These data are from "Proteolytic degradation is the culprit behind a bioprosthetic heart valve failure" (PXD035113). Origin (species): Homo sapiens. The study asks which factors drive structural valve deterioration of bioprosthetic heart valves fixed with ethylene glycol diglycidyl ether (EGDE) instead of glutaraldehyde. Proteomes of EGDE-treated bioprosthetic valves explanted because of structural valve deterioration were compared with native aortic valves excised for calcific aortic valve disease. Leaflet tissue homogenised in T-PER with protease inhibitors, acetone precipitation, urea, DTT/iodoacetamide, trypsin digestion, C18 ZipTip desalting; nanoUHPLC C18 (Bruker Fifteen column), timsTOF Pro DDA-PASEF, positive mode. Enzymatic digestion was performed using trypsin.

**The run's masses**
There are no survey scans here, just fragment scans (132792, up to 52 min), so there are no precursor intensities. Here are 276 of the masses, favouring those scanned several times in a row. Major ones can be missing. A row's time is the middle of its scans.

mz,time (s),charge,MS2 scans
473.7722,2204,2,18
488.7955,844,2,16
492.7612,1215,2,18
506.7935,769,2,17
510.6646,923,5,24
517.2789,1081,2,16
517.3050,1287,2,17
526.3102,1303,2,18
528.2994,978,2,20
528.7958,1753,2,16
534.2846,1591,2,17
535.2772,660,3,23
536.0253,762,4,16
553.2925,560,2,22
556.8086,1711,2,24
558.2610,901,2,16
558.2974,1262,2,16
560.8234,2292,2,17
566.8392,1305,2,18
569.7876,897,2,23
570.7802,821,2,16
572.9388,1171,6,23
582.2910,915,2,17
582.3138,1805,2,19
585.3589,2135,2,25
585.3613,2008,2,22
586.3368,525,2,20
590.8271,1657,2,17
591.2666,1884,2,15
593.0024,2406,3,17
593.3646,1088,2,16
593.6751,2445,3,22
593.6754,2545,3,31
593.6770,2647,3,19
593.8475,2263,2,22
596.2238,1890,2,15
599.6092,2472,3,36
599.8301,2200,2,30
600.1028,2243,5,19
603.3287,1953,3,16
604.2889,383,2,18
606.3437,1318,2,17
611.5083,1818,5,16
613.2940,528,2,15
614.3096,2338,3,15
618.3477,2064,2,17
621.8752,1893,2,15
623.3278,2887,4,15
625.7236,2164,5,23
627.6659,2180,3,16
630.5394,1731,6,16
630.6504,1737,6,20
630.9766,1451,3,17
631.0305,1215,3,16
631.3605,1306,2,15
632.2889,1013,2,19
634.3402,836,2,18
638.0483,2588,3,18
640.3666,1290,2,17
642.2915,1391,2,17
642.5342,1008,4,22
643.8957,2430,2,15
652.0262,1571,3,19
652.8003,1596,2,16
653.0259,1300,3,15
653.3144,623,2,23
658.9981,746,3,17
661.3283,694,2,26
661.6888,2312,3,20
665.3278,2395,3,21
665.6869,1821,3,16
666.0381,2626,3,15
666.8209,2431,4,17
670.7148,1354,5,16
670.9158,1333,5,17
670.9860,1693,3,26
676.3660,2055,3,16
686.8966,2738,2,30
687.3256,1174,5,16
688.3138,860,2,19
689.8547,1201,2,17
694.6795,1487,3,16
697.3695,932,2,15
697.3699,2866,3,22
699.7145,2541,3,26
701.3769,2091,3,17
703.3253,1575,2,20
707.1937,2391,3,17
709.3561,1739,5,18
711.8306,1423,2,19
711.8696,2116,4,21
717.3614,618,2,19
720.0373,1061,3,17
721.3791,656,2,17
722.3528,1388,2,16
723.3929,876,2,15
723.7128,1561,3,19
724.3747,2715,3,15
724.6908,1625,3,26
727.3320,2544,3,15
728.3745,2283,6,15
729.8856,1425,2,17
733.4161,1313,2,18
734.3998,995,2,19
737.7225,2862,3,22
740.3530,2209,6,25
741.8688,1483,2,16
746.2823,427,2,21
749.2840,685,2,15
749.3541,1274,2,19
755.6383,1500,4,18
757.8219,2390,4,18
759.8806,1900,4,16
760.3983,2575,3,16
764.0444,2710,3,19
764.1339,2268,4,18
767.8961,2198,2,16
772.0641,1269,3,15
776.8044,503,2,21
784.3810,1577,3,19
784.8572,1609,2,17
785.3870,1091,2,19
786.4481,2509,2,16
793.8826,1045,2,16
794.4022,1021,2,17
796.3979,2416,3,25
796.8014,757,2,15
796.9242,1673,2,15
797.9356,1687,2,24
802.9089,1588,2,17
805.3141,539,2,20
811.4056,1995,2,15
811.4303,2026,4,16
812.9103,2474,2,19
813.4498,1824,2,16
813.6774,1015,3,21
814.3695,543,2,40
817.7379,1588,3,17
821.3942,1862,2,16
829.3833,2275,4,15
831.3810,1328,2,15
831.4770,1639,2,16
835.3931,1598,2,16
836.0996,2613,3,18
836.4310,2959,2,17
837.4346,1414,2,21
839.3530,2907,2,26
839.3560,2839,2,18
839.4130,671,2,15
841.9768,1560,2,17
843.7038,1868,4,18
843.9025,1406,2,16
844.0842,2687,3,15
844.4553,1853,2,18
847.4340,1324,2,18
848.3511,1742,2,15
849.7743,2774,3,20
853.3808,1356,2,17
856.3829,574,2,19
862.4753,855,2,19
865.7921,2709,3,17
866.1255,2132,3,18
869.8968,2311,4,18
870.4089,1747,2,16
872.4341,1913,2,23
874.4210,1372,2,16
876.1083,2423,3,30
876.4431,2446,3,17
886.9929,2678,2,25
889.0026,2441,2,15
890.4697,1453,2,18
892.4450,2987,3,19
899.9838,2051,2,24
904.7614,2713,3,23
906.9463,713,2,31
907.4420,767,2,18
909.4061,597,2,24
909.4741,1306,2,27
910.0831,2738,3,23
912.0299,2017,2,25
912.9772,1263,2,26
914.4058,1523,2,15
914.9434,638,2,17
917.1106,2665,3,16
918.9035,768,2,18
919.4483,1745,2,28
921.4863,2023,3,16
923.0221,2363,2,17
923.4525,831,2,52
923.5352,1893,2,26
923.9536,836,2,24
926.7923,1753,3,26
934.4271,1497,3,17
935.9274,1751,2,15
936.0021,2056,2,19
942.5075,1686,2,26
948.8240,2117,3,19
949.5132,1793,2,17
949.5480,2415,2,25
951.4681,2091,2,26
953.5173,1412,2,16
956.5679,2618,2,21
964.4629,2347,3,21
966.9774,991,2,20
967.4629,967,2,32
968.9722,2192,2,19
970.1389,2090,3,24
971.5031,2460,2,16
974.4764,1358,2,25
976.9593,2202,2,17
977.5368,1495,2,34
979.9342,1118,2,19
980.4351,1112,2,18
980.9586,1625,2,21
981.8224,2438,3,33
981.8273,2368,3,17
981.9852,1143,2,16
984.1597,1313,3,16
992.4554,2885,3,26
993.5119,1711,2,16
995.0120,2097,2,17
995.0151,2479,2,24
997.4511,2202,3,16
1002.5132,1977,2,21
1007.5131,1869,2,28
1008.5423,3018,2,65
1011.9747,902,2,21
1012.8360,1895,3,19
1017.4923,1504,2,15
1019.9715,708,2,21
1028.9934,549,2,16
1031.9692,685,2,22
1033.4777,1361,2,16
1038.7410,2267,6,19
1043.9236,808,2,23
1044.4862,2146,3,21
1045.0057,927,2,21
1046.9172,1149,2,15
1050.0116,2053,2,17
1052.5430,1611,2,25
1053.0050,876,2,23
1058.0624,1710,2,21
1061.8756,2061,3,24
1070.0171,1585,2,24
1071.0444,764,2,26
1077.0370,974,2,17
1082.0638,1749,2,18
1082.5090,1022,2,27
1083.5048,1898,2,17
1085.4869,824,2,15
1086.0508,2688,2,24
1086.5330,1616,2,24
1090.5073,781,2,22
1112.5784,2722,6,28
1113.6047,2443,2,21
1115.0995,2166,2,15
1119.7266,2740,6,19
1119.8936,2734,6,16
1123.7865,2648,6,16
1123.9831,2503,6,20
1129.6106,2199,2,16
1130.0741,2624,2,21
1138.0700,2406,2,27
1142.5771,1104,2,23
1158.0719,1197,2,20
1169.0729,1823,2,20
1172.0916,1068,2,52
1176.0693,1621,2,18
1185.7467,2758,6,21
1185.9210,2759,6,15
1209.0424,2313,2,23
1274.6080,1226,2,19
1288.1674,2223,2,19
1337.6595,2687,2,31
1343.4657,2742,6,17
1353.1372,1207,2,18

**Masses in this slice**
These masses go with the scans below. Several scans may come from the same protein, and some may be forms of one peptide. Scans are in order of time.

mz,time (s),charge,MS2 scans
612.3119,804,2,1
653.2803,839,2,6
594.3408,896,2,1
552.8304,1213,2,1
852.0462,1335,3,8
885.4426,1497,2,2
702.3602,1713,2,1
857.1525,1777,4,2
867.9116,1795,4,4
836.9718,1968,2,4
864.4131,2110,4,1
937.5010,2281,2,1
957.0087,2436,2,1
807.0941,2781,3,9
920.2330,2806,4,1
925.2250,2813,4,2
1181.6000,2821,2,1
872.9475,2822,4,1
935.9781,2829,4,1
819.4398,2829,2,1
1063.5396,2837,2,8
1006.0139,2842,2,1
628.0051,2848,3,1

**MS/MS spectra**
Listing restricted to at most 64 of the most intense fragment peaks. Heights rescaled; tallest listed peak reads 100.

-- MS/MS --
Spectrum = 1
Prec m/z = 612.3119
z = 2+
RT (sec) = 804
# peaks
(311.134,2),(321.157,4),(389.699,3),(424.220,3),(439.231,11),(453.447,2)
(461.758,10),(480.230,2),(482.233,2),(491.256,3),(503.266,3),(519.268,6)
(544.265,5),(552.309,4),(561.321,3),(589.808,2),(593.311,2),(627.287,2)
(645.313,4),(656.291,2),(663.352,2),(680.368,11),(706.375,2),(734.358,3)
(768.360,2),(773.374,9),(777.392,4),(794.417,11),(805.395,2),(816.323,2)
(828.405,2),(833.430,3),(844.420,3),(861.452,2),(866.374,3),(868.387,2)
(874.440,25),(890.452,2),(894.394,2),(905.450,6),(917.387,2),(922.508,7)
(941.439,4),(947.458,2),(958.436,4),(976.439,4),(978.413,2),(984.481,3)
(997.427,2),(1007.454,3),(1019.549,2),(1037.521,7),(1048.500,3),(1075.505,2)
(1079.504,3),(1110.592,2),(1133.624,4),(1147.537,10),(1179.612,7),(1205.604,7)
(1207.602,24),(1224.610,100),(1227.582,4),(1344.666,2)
Sequence: WDKNQITYR (99%)
Protein: 72 kDa type IV collagenase (MMP2, P08253)
Ion assignments:
321.157	y2-NH3
439.231	y3
461.758	y7^2
519.268	y8^2
552.309	y4
663.352	y5-NH3
680.368	y5
768.360	b6-NH3
777.392	y6-NH3
794.417	y6
922.508	y7
1037.521	y8

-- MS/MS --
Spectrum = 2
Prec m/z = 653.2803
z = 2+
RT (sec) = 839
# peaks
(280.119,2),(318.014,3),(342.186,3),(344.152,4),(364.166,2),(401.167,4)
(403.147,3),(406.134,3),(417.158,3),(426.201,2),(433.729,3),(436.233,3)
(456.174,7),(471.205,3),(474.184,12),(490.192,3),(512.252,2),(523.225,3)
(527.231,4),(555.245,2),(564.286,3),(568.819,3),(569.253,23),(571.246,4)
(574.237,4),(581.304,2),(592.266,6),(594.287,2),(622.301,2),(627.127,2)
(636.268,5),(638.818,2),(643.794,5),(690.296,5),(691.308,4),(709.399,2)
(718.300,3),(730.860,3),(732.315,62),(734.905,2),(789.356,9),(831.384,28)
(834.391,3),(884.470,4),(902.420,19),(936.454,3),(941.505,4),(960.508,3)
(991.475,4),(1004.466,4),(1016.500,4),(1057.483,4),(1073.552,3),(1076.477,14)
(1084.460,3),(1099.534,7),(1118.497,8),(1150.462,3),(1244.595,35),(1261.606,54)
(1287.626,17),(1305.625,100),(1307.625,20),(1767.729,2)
Sequence: no reliable match

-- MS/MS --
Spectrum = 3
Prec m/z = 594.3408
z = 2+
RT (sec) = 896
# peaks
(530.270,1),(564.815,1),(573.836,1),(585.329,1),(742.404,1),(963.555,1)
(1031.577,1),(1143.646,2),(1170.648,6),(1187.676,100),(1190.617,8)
Sequence: RLTELETAVR (60%)
Protein: Dynactin subunit 2 (DCTN2, Q13561), if the peptide is right
Ion assignments:
585.329	p-H2O^2
742.404	b6
1031.577	y9
1187.676	p

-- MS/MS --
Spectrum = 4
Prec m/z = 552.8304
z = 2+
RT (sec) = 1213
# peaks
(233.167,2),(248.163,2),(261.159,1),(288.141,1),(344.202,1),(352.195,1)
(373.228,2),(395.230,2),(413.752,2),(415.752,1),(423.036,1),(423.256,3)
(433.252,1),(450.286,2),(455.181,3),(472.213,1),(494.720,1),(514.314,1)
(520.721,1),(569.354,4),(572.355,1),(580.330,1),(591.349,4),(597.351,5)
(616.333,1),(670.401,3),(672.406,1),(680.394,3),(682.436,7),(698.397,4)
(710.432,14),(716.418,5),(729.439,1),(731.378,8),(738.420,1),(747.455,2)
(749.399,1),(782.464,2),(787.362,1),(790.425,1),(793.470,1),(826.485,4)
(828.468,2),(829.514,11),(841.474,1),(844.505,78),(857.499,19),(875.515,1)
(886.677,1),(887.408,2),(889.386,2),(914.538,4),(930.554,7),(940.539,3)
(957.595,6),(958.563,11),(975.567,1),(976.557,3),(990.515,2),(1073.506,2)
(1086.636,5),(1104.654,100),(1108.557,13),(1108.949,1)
Sequence: FLPRPVFTK (99%)
Protein: Glutathione S-transferase Mu 2 (GSTM2, P28161)
Ion assignments:
233.167	a2
248.163	y2
261.159	b2
395.230	y3
413.752	y7-H2O^2
450.286	int(PRPV)
514.314	b4
591.349	y5
597.351	int(PRPVF)
682.436	a6
698.397	int(PRPVFT)
710.432	b6
729.439	y6-H2O
747.455	y6
826.485	y7-H2O
829.514	a7
844.505	y7
857.499	b7
930.554	a8
940.539	b8-H2O
957.595	y8
958.563	b8
1104.654	p

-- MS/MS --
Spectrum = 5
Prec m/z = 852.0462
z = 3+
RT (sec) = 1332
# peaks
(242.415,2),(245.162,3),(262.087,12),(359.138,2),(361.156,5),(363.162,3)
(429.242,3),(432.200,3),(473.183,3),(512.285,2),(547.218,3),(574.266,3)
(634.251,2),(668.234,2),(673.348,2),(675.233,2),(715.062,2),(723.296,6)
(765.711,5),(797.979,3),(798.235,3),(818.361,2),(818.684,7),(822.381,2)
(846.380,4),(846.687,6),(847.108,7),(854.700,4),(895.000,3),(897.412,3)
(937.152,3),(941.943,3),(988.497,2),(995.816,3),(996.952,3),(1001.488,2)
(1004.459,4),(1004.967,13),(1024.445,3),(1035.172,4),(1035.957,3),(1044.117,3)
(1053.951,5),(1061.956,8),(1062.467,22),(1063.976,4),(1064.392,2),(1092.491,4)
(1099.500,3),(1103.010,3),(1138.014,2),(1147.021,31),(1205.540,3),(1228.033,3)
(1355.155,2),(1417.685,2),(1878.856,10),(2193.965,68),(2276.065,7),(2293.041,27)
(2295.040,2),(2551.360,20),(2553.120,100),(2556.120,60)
Sequence: TC[Carbamidomethyl]VADESAENC[Carbamidomethyl]DKSLH[Carbamidomethyl]TLFGDK (15%) or TC[Carbamidomethyl]VADESAENC[Carbamidomethyl]DK[Carbamidomethyl]SLHTLFGDK (10%) or TC[Carbamidomethyl]VADESAE[Carbamidomethyl]NC[Carbamidomethyl]DKSLHTLFGDK (5%) or TC[Carbamidomethyl]VADESAENC[Carbamidomethyl]D[Carbamidomethyl]KSLHTLFGDK (5%)
Localization is not certain.
Protein: Albumin (ALB, P02768), if the peptide is right
Ion assignments for the first candidate:
262.087	b2
361.156	b3
547.218	b5
818.361	y21^3
846.380	p-NH3^3
1004.459	y17^2
1035.957	b18-H2O^2
1061.956	y18^2
1147.021	y20^2
1878.856	y16
2193.965	y19
2293.041	y20

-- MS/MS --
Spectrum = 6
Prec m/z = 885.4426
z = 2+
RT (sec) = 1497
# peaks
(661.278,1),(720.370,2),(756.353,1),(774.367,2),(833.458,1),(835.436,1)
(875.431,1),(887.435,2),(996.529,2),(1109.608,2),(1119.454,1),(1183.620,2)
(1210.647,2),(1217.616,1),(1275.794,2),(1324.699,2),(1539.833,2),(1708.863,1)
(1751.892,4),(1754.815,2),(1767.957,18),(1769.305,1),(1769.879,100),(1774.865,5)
Sequence: DDSKNTLYLQMNSLK (90%)
Protein: Immunoglobulin heavy variable 3-15 (IGHV3-15, A0A0B4J1V0)
Ion assignments:
661.278	b6
720.370	y6
756.353	b7-H2O
774.367	b7
833.458	y7
996.529	y8
1109.608	y9
1210.647	y10
1324.699	y11
1539.833	y13
1769.879	p

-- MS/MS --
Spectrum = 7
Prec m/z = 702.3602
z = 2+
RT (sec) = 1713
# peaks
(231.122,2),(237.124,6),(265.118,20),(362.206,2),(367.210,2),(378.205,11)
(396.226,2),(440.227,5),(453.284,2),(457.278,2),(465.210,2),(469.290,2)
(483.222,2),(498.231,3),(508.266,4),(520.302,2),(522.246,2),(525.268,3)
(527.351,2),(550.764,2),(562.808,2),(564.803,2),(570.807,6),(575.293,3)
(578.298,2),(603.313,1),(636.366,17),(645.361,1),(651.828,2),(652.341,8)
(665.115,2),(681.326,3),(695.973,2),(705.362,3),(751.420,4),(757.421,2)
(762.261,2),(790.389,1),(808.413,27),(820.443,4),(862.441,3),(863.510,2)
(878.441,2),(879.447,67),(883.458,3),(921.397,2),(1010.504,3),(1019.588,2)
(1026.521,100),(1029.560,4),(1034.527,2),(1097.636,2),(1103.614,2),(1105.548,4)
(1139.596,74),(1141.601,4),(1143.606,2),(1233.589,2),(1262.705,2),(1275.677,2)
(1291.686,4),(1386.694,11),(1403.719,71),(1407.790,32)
Sequence: TYIFAGDKFWR (99%)
Protein: 72 kDa type IV collagenase (MMP2, P08253)
Ion assignments:
237.124	a2
265.118	b2
378.205	b3
440.227	y7^2
508.266	y3
525.268	b4
578.298	b5-H2O
636.366	y4
651.828	y10^2
790.389	y6-H2O
808.413	y6
878.441	b8-H2O
879.447	y7
1026.521	y8
1139.596	y9
1403.719	p

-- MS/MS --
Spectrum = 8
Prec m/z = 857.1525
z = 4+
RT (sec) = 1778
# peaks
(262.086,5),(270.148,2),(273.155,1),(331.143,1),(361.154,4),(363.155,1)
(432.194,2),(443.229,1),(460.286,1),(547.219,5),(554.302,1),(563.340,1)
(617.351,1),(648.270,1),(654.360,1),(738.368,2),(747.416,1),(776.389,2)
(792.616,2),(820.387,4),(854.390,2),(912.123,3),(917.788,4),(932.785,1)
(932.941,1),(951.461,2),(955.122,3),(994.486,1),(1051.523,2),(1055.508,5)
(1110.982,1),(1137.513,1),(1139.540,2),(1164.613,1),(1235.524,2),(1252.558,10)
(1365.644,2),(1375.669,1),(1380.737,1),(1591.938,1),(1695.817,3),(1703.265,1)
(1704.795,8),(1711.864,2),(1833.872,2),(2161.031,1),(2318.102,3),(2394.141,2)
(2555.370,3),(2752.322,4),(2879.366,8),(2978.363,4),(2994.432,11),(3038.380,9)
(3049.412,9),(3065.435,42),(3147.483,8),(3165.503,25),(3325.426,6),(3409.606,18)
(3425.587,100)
Sequence: no peptide assigned

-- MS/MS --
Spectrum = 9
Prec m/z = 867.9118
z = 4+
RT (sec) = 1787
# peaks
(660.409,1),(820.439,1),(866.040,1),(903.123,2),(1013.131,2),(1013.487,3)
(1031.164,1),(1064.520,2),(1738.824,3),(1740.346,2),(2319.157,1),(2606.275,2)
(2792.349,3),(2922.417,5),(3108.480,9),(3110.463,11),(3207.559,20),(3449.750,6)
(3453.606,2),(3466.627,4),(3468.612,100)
Sequence: unidentified

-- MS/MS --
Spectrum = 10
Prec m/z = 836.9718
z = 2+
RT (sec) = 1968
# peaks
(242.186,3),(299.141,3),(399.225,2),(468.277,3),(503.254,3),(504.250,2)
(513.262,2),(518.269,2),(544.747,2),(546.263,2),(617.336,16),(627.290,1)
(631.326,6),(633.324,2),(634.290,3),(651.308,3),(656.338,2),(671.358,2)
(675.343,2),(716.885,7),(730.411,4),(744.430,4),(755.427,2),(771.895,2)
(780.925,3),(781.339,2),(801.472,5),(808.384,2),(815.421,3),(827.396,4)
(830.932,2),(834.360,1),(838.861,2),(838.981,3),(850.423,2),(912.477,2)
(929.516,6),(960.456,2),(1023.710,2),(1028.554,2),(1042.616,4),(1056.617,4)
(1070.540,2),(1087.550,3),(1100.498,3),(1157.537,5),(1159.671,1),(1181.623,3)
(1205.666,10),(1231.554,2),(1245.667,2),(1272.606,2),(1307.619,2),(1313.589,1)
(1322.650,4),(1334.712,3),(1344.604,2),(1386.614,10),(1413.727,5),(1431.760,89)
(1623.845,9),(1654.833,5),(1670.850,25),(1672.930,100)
Sequence: LKPEYLQALPEMLK (99%)
Protein: Glutathione S-transferase Mu 2 (GSTM2, P28161)
Ion assignments:
242.186	b2
468.277	b4
503.254	y4-NH3
617.336	y5
730.411	y6
744.430	b6
912.477	y8-NH3
929.516	y8
1042.616	y9
1056.617	b9
1205.666	y10
1334.712	y11
1413.727	b12
1431.760	y12
1672.930	p

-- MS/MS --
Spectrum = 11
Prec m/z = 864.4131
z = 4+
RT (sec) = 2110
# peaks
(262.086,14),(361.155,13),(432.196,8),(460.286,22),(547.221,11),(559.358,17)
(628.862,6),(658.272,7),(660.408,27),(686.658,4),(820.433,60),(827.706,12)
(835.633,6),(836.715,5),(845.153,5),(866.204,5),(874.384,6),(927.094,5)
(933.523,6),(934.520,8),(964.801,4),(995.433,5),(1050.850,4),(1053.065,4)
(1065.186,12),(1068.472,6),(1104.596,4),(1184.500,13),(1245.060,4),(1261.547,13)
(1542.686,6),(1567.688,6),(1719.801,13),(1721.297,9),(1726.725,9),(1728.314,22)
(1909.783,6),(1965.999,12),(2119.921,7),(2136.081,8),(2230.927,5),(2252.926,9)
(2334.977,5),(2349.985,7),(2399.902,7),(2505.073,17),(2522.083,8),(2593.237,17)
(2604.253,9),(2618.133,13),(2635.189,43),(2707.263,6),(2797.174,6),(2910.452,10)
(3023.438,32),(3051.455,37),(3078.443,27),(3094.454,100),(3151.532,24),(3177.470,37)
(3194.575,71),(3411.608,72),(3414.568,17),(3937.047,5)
Sequence: TC[Carbamidomethyl]VADESAENC[Carbamidomethyl]DKSLHTLFGDK[Carbamyl]LC[Carbamidomethyl]TVATLR (35%)
Protein: Albumin (ALB, P02768), if the peptide is right
Ion assignments:
262.086	b2
361.155	b3
432.196	b4
460.286	y4
547.221	b5
559.358	y5
660.408	y6
820.433	y7
933.523	y8
1065.186	y28^3
1261.547	b22^2
2505.073	b22-NH3
2522.083	b22
2604.253	y22-NH3
2618.133	b23-NH3
2635.189	b23
3023.438	y26
3094.454	y27

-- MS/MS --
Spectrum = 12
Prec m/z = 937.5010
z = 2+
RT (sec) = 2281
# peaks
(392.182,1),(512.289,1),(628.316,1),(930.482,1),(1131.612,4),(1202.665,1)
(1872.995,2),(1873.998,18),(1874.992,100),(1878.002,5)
Sequence: none found

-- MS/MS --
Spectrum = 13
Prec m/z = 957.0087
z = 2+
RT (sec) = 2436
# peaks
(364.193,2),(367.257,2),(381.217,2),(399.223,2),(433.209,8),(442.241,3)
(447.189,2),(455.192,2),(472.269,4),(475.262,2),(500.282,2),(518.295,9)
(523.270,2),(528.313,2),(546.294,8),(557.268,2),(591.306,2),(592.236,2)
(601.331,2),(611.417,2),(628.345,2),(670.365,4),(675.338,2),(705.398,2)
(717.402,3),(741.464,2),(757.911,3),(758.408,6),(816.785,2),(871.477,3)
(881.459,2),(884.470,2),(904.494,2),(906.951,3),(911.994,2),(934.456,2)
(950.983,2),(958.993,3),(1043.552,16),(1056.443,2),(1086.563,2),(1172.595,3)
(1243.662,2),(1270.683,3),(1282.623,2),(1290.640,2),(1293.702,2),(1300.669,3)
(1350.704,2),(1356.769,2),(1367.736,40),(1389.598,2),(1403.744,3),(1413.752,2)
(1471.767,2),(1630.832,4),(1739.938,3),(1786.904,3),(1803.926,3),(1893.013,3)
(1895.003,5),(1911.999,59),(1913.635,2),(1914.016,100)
Sequence: LGLDFPNLPYLIDGTHK (90%)
Protein: Glutathione S-transferase Mu 2 (GSTM2, P28161)
Ion assignments:
381.217	b4-H2O
399.223	b4
433.209	int(GLDF)
442.241	y4
518.295	a5
546.294	b5
557.268	y5
670.365	y6
757.911	y13^2
1043.552	y9
1243.662	b11
1270.683	y11
1350.704	y12-NH3
1356.769	b12
1367.736	y12
1471.767	b13

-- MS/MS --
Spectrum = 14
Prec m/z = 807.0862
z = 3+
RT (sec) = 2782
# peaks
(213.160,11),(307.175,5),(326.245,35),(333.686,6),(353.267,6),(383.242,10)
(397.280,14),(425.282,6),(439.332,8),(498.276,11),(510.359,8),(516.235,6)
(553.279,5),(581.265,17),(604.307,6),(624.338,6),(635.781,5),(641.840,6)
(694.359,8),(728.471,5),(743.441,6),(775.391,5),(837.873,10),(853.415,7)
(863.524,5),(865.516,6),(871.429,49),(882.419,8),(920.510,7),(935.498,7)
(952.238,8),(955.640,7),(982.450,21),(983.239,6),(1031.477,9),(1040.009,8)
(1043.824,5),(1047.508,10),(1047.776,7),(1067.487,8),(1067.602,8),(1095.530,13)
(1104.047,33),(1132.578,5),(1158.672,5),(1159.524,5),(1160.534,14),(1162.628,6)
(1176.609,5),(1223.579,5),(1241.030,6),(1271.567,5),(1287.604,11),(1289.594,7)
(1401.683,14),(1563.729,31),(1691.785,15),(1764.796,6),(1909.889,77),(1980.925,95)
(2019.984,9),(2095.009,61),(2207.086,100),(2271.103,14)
Sequence: LVLIAFAQYLQQC[Carbamidomethyl]PFEDHVK (99%)
Protein: Albumin (ALB, P02768)
Ion assignments:
213.160	b2
326.245	b3
383.242	y3
397.280	int(VLIA)
439.332	b4
498.276	y4
510.359	b5
516.235	y8^2
635.781	y10-NH3^2
728.471	b7
837.873	y13-NH3^2
853.415	y7-H2O
871.429	y7
982.450	y16-NH3^2
1031.477	y8
1047.508	y17^2
1095.530	y18-NH3^2
1104.047	y18^2
1159.524	y9
1563.729	y12
1691.785	y13
1909.889	y15
1980.925	y16
2019.984	b17-NH3
2207.086	y18

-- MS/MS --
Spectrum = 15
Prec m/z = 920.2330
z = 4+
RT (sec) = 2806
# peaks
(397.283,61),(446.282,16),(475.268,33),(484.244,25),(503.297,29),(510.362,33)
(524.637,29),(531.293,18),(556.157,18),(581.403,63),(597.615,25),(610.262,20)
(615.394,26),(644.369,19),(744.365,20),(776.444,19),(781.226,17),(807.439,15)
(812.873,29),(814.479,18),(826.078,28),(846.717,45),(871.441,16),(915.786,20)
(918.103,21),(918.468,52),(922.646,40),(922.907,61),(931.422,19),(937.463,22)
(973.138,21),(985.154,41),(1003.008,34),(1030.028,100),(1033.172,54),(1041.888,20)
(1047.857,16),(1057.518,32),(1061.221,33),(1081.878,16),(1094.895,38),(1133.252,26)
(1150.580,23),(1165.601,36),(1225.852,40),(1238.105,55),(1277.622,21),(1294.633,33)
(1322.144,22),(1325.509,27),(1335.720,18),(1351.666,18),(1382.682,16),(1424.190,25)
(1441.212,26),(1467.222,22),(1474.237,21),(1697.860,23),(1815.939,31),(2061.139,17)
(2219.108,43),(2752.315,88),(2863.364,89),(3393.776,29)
Sequence: ALVLIAFAQYLQQC[Carbamidomethyl]PFEDH[Carbamidomethyl]VKLVNEVTEFAK (15%) or ALVLIAFAQYLQQC[Carbamidomethyl]PFEDHVK[Carbamidomethyl]LVNEVTEFAK (10%) or ALVLIAFAQYLQQC[Carbamidomethyl]PFE[Carbamidomethyl]DHVKLVNEVTEFAK (5%) or ALVLIAFAQYLQQC[Carbamidomethyl]PFED[Carbamidomethyl]HVKLVNEVTEFAK (5%)
Localization is not certain.
Protein: Albumin (ALB, P02768), if the peptide is right
Ion assignments for the first candidate:
397.283	b4
510.362	b5
581.403	b6
937.463	y8
1030.028	y17^2
1033.172	y25^3
1238.105	y20^2
1294.633	y21^2
1467.222	y24-NH3^2
1697.860	y28^2
2219.108	y18

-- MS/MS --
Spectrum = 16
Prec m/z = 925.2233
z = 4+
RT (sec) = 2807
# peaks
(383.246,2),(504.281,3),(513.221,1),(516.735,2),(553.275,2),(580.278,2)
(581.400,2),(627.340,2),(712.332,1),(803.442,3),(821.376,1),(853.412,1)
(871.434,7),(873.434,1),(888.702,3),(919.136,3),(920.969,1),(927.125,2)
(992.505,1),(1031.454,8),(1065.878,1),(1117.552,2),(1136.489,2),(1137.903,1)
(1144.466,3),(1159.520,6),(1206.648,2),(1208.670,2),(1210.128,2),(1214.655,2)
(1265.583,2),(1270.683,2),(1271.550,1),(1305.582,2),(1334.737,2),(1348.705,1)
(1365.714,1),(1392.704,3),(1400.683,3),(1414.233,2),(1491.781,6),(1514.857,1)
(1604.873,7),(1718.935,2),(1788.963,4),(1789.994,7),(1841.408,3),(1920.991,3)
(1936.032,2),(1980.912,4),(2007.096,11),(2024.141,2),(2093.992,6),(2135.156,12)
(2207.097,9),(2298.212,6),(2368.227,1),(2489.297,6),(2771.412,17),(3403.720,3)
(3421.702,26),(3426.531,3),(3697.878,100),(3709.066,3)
Compared with scan 14, the neutral mass is about 1278.63 Da heavier. Recurring here: that scan's y3, y7, y8, y9, y16 and y18. Moved by the same mass: that scan's b2 to 1491.781 (b13 here), b3 to 1604.873 (b14 here), b5 to 1788.963 (b16 here), b7 to 2007.096 (b18 here).
Sequence: FKDLGEENFKALVLIAFAQYLQQC[Carbamidomethyl]PFEDHVK (99%)
Protein: Albumin (ALB, P02768)
Ion assignments:
383.246	y3
504.281	b4
853.412	y7-H2O
871.434	y7
920.969	p-NH3^4
1031.454	y8
1159.520	y9
1210.128	y20^2
1392.704	b12
1400.683	y11
1414.233	b24^2
1491.781	b13
1604.873	b14
1788.963	b16
1936.032	b17
1980.912	y16
2007.096	b18
2093.992	y17
2135.156	b19
2207.097	y18
2298.212	b20
3697.878	p

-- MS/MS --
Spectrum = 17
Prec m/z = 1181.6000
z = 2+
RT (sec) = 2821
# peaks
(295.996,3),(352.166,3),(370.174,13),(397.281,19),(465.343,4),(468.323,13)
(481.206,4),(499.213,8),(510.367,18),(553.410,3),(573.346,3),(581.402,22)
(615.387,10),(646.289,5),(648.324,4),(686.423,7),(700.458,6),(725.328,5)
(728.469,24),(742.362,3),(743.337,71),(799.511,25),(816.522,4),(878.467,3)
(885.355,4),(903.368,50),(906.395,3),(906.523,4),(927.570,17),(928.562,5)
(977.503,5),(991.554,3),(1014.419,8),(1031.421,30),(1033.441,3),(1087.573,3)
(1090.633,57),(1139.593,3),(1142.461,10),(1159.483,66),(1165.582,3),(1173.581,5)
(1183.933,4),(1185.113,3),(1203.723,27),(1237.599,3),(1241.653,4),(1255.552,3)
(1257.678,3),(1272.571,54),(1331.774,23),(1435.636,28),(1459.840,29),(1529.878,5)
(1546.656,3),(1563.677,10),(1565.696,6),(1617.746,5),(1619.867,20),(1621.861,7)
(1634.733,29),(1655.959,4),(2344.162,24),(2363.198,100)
Sequence: ALVLIAFAQYLQQC[Carbamidomethyl]PFEDHV (99%)
Protein: Albumin (ALB, P02768)
Ion assignments:
352.166	y3-H2O
370.174	y3
397.281	b4
481.206	y4-H2O
499.213	y4
510.367	b5
553.410	a6
581.402	b6
646.289	y5
725.328	y6-H2O
728.469	b7
743.337	y6
799.511	b8
885.355	y7-H2O
903.368	y7
927.570	b9
1031.421	y8
1090.633	b10
1142.461	y9-NH3
1159.483	y9
1203.723	b11
1255.552	y10-NH3
1272.571	y10
1331.774	b12
1435.636	y11
1459.840	b13
1546.656	y12-NH3
1563.677	y12
1619.867	b14
1634.733	y13

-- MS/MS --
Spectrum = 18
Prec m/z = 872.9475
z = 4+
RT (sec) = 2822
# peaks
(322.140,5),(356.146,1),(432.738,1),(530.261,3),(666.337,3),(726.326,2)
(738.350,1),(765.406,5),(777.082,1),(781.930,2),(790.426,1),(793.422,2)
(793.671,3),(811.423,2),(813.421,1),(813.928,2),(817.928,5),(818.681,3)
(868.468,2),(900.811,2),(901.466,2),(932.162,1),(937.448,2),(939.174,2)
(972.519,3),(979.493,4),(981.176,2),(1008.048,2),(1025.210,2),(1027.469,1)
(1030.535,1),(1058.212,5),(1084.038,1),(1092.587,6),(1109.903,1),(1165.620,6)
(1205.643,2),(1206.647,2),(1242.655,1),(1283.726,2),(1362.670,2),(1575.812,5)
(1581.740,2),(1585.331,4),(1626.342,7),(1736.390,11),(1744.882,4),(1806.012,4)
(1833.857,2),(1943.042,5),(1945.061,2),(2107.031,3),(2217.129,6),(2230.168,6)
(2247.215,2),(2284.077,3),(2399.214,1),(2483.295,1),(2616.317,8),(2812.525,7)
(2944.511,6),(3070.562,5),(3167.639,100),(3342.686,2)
Sequence: YGTPEELQELVDTAHSMGIIVLLDVVHSHASK (90%)
Protein: 1,4-alpha-glucan-branching enzyme (GBE1, Q04446)
Ion assignments:
322.140	b3
356.146	int(PEE)
432.738	y8^2
666.337	y6
726.326	int(PEELQE)
765.406	y7
777.082	y22^3
817.928	y30^4
979.493	y9
981.176	y27^3
1027.469	b19-H2O^2
1084.038	b20-H2O^2
1092.587	y10
1205.643	y11
1206.647	y11+i
1362.670	b25^2
1575.812	y29-NH3^2
1626.342	y30-NH3^2
1744.882	p^2
1806.012	y17
1943.042	y18
2230.168	y21
2284.077	b21
2812.525	y26
3070.562	y28
3167.639	y29
3342.686	b31

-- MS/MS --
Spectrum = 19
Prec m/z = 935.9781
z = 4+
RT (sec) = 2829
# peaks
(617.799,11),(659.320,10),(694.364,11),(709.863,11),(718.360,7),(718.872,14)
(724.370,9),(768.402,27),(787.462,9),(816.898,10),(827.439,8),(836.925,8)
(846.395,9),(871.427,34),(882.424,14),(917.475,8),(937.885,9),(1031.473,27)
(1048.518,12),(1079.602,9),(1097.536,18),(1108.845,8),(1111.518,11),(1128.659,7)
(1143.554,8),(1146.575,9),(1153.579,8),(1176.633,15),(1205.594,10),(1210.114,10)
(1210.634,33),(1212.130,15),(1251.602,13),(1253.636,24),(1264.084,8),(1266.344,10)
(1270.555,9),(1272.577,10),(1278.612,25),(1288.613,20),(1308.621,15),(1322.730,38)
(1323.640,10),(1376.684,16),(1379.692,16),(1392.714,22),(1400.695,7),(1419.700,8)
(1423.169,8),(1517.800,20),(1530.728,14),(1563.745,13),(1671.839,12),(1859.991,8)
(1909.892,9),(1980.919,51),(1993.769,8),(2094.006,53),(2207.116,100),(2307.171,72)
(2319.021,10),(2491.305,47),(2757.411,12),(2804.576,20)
Sequence: FK[Carbamyl]DLGEENFKALVLIAFAQYLQQC[Carbamidomethyl]PFEDHVK (25%) or FKDLGEENFK[Carbamyl]ALVLIAFAQYLQQC[Carbamidomethyl]PFEDHVK (10%)
Localization is not certain.
Protein: Albumin (ALB, P02768), if the peptide is right
Ion assignments for the first candidate:
617.799	b10-NH3^2
709.863	b12-NH3^2
718.360	b12^2
846.395	y13^2
871.427	y7
1031.473	y8
1153.579	y19^2
1210.114	y20^2
1251.602	b10
1270.555	y10-NH3
1563.745	y12
1909.892	y15
1980.919	y16
2094.006	y17
2207.116	y18

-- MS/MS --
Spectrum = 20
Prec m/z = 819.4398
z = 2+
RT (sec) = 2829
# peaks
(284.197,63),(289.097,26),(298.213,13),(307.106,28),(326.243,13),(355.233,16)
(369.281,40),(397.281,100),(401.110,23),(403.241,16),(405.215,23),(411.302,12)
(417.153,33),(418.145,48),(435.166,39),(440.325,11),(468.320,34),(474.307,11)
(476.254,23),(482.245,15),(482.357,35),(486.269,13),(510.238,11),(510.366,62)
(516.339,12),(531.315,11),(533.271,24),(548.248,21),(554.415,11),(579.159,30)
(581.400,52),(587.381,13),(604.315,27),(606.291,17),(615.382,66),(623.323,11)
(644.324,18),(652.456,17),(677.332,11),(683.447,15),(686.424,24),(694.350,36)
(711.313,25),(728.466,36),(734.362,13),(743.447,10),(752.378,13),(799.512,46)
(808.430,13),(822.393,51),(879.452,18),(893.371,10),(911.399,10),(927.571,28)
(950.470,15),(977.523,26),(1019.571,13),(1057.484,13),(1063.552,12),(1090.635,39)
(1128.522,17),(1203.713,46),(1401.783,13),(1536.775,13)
Relative to scan 17, the neutral mass is about 724.32 Da lighter. Shared peaks include that scan's b4, b5, b6, b7, b8, b9, b10 and b11. Moved by the same mass: that scan's y8 to 307.106 (y2 here), y9 to 435.166 (y3 here), y10 to 548.248 (y4 here), y11 to 711.313 (y5 here).
Sequence: ALVLIAFAQYLQQC[Carbamidomethyl] (99%)
Protein: Albumin (ALB, P02768)
Ion assignments:
284.197	b3
289.097	y2-H2O
298.213	int(LIA)
307.106	y2
326.243	int(LVL)
397.281	b4
405.215	int(QYL)
417.153	y3-H2O
418.145	y3-NH3
435.166	y3
476.254	int(AQYL)
510.238	int(FAQY)
510.366	b5
533.271	int(QYLQ)
548.248	y4
581.400	b6
711.313	y5
728.466	b7
799.512	b8
893.371	y7-NH3
927.571	b9
1057.484	y8
1090.635	b10
1128.522	y9
1203.713	b11

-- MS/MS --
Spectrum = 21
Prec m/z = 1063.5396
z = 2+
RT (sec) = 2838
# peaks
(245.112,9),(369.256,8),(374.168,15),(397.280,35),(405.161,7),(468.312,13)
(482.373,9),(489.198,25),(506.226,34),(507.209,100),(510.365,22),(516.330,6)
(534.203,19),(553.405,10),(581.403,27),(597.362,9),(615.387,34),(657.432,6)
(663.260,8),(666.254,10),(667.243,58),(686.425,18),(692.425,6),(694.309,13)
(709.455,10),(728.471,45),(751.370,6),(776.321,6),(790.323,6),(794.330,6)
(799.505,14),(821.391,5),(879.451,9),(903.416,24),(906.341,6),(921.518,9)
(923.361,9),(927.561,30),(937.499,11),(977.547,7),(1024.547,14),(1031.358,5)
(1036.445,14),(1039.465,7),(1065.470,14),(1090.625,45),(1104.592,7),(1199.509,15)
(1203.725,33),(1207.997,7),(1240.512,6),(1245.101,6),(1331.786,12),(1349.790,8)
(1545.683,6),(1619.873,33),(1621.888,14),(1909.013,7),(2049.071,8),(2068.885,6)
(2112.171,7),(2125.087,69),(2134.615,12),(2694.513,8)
Against scan 17, this peptide measures about 236.12 Da lighter. Shared peaks include scan 17's b6, b7, b8, b9, b10, b11, b12 and b14. Moved by the same mass: scan 17's y6 to 507.209 (y4 here), y7 to 667.243 (y5 here), y9 to 923.361 (y7 here), y10 to 1036.445 (y8 here), y11 to 1199.509 (y9 here).
Sequence: ALVLIAFAQYLQQC[Carbamidomethyl]PFED (99%)
Protein: Albumin (ALB, P02768)
Ion assignments:
397.280	b4
405.161	int(C[Carbamidomethyl]PF)
482.373	a5
489.198	y4-H2O
507.209	y4
510.365	b5
534.203	int(C[Carbamidomethyl]PFE)
553.405	a6
581.403	b6
667.243	y5
728.471	b7
799.505	b8
906.341	y7-NH3
923.361	y7
927.561	b9
1036.445	y8
1090.625	b10
1199.509	y9
1203.725	b11
1331.786	b12
1545.683	y12
1619.873	b14

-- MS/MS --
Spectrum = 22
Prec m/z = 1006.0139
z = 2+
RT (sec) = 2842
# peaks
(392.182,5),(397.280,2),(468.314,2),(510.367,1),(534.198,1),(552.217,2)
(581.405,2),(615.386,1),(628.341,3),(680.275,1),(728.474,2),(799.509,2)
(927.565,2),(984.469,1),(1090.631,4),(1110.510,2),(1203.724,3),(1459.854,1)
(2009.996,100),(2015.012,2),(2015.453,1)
Compared with scan 21, this peptide measures about 115.05 Da lighter. The peaks in common include scan 21's b4, b5, b6, b7, b8, b9, b10 and b11.
Sequence: ALVLIAFAQYLQQC[Carbamidomethyl]PFE (90%)
Protein: Albumin (ALB, P02768)
Ion assignments:
392.182	y3
397.280	b4
510.367	b5
534.198	y4-H2O
552.217	y4
581.405	b6
680.275	y5
728.474	b7
799.509	b8
927.565	b9
1090.631	b10
1203.724	b11
1459.854	b13

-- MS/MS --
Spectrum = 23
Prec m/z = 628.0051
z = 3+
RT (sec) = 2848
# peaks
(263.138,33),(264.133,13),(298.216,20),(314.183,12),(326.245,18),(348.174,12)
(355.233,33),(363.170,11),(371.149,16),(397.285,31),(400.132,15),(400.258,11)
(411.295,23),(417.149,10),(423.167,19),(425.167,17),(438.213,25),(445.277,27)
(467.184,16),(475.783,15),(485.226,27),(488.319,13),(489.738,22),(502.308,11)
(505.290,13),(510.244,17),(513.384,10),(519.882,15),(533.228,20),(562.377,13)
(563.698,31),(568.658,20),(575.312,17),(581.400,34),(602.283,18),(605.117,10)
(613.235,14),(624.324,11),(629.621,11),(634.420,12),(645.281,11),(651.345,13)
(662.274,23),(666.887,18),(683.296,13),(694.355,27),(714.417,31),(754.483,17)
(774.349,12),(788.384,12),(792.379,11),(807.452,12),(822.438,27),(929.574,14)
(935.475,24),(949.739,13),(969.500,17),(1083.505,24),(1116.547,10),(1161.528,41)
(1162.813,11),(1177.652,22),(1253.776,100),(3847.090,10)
Against scan 21, the neutral mass is about 244.07 Da lighter. Recurring here: that scan's b4 and b6. Shifted by that mass: that scan's y4 to 263.138 (y2 here), y5 to 423.167 (y3 here), y8 to 792.379 (y6 here).
Sequence: ALVLIAFAQYLQQC[Carbamidomethyl]PF (90%)
Protein: Albumin (ALB, P02768)
Ion assignments:
263.138	y2
397.285	b4
423.167	y3
581.400	b6
792.379	y6
1083.505	y8

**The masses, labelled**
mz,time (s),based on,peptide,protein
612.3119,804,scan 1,WDKNQITYR,MMP2
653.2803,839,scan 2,no label,-
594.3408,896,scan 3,RLTELETAVR (uncertain),"DCTN2, if the peptide is right"
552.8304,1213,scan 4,FLPRPVFTK,GSTM2
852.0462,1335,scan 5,TC[Carbamidomethyl]VADESAENC[Carbamidomethyl]DKSLH[Carbamidomethyl]TLFGDK (only a guess),"ALB, if the peptide is right"
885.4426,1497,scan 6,DDSKNTLYLQMNSLK,IGHV3-15
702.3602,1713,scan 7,TYIFAGDKFWR,MMP2
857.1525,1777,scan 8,no label,-
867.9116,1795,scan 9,no label,-
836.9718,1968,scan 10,LKPEYLQALPEMLK,GSTM2
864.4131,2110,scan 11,TC[Carbamidomethyl]VADESAENC[Carbamidomethyl]DKSLHTLFGDK[Carbamyl]LC[Carbamidomethyl]TVATLR (only a guess),"ALB, if the peptide is right"
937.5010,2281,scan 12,no label,-
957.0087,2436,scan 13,LGLDFPNLPYLIDGTHK,GSTM2
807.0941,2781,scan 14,LVLIAFAQYLQQC[Carbamidomethyl]PFEDHVK,ALB
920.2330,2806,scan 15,ALVLIAFAQYLQQC[Carbamidomethyl]PFEDH[Carbamidomethyl]VKLVNEVTEFAK (only a guess),"ALB, if the peptide is right"
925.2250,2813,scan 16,FKDLGEENFKALVLIAFAQYLQQC[Carbamidomethyl]PFEDHVK,ALB
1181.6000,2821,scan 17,ALVLIAFAQYLQQC[Carbamidomethyl]PFEDHV,ALB
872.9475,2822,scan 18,YGTPEELQELVDTAHSMGIIVLLDVVHSHASK,GBE1
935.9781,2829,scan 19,FK[Carbamyl]DLGEENFKALVLIAFAQYLQQC[Carbamidomethyl]PFEDHVK (only a guess),"ALB, if the peptide is right"
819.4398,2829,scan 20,ALVLIAFAQYLQQC[Carbamidomethyl],ALB
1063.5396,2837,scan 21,ALVLIAFAQYLQQC[Carbamidomethyl]PFED,ALB
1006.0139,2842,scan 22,ALVLIAFAQYLQQC[Carbamidomethyl]PFE,ALB
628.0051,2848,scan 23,ALVLIAFAQYLQQC[Carbamidomethyl]PF,ALB

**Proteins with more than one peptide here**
- Scans 1 and 7: 2 peptides of 72 kDa type IV collagenase (MMP2, P08253). These scans cover residues 119-127 and 580-590 of its 660 residues.
- Scans 4, 10 and 13: 3 peptides of Glutathione S-transferase Mu 2 (GSTM2, P28161). These scans cover residues 53-69, 123-136 and 203-211 of its 218 residues.
- Scans 14, 16, 17, 20, 21, 22 and 23: 7 peptides of Albumin (ALB, P02768). These scans cover residues 35-65 of its 609 residues. Scans 5, 11, 15 and 19 may belong here too.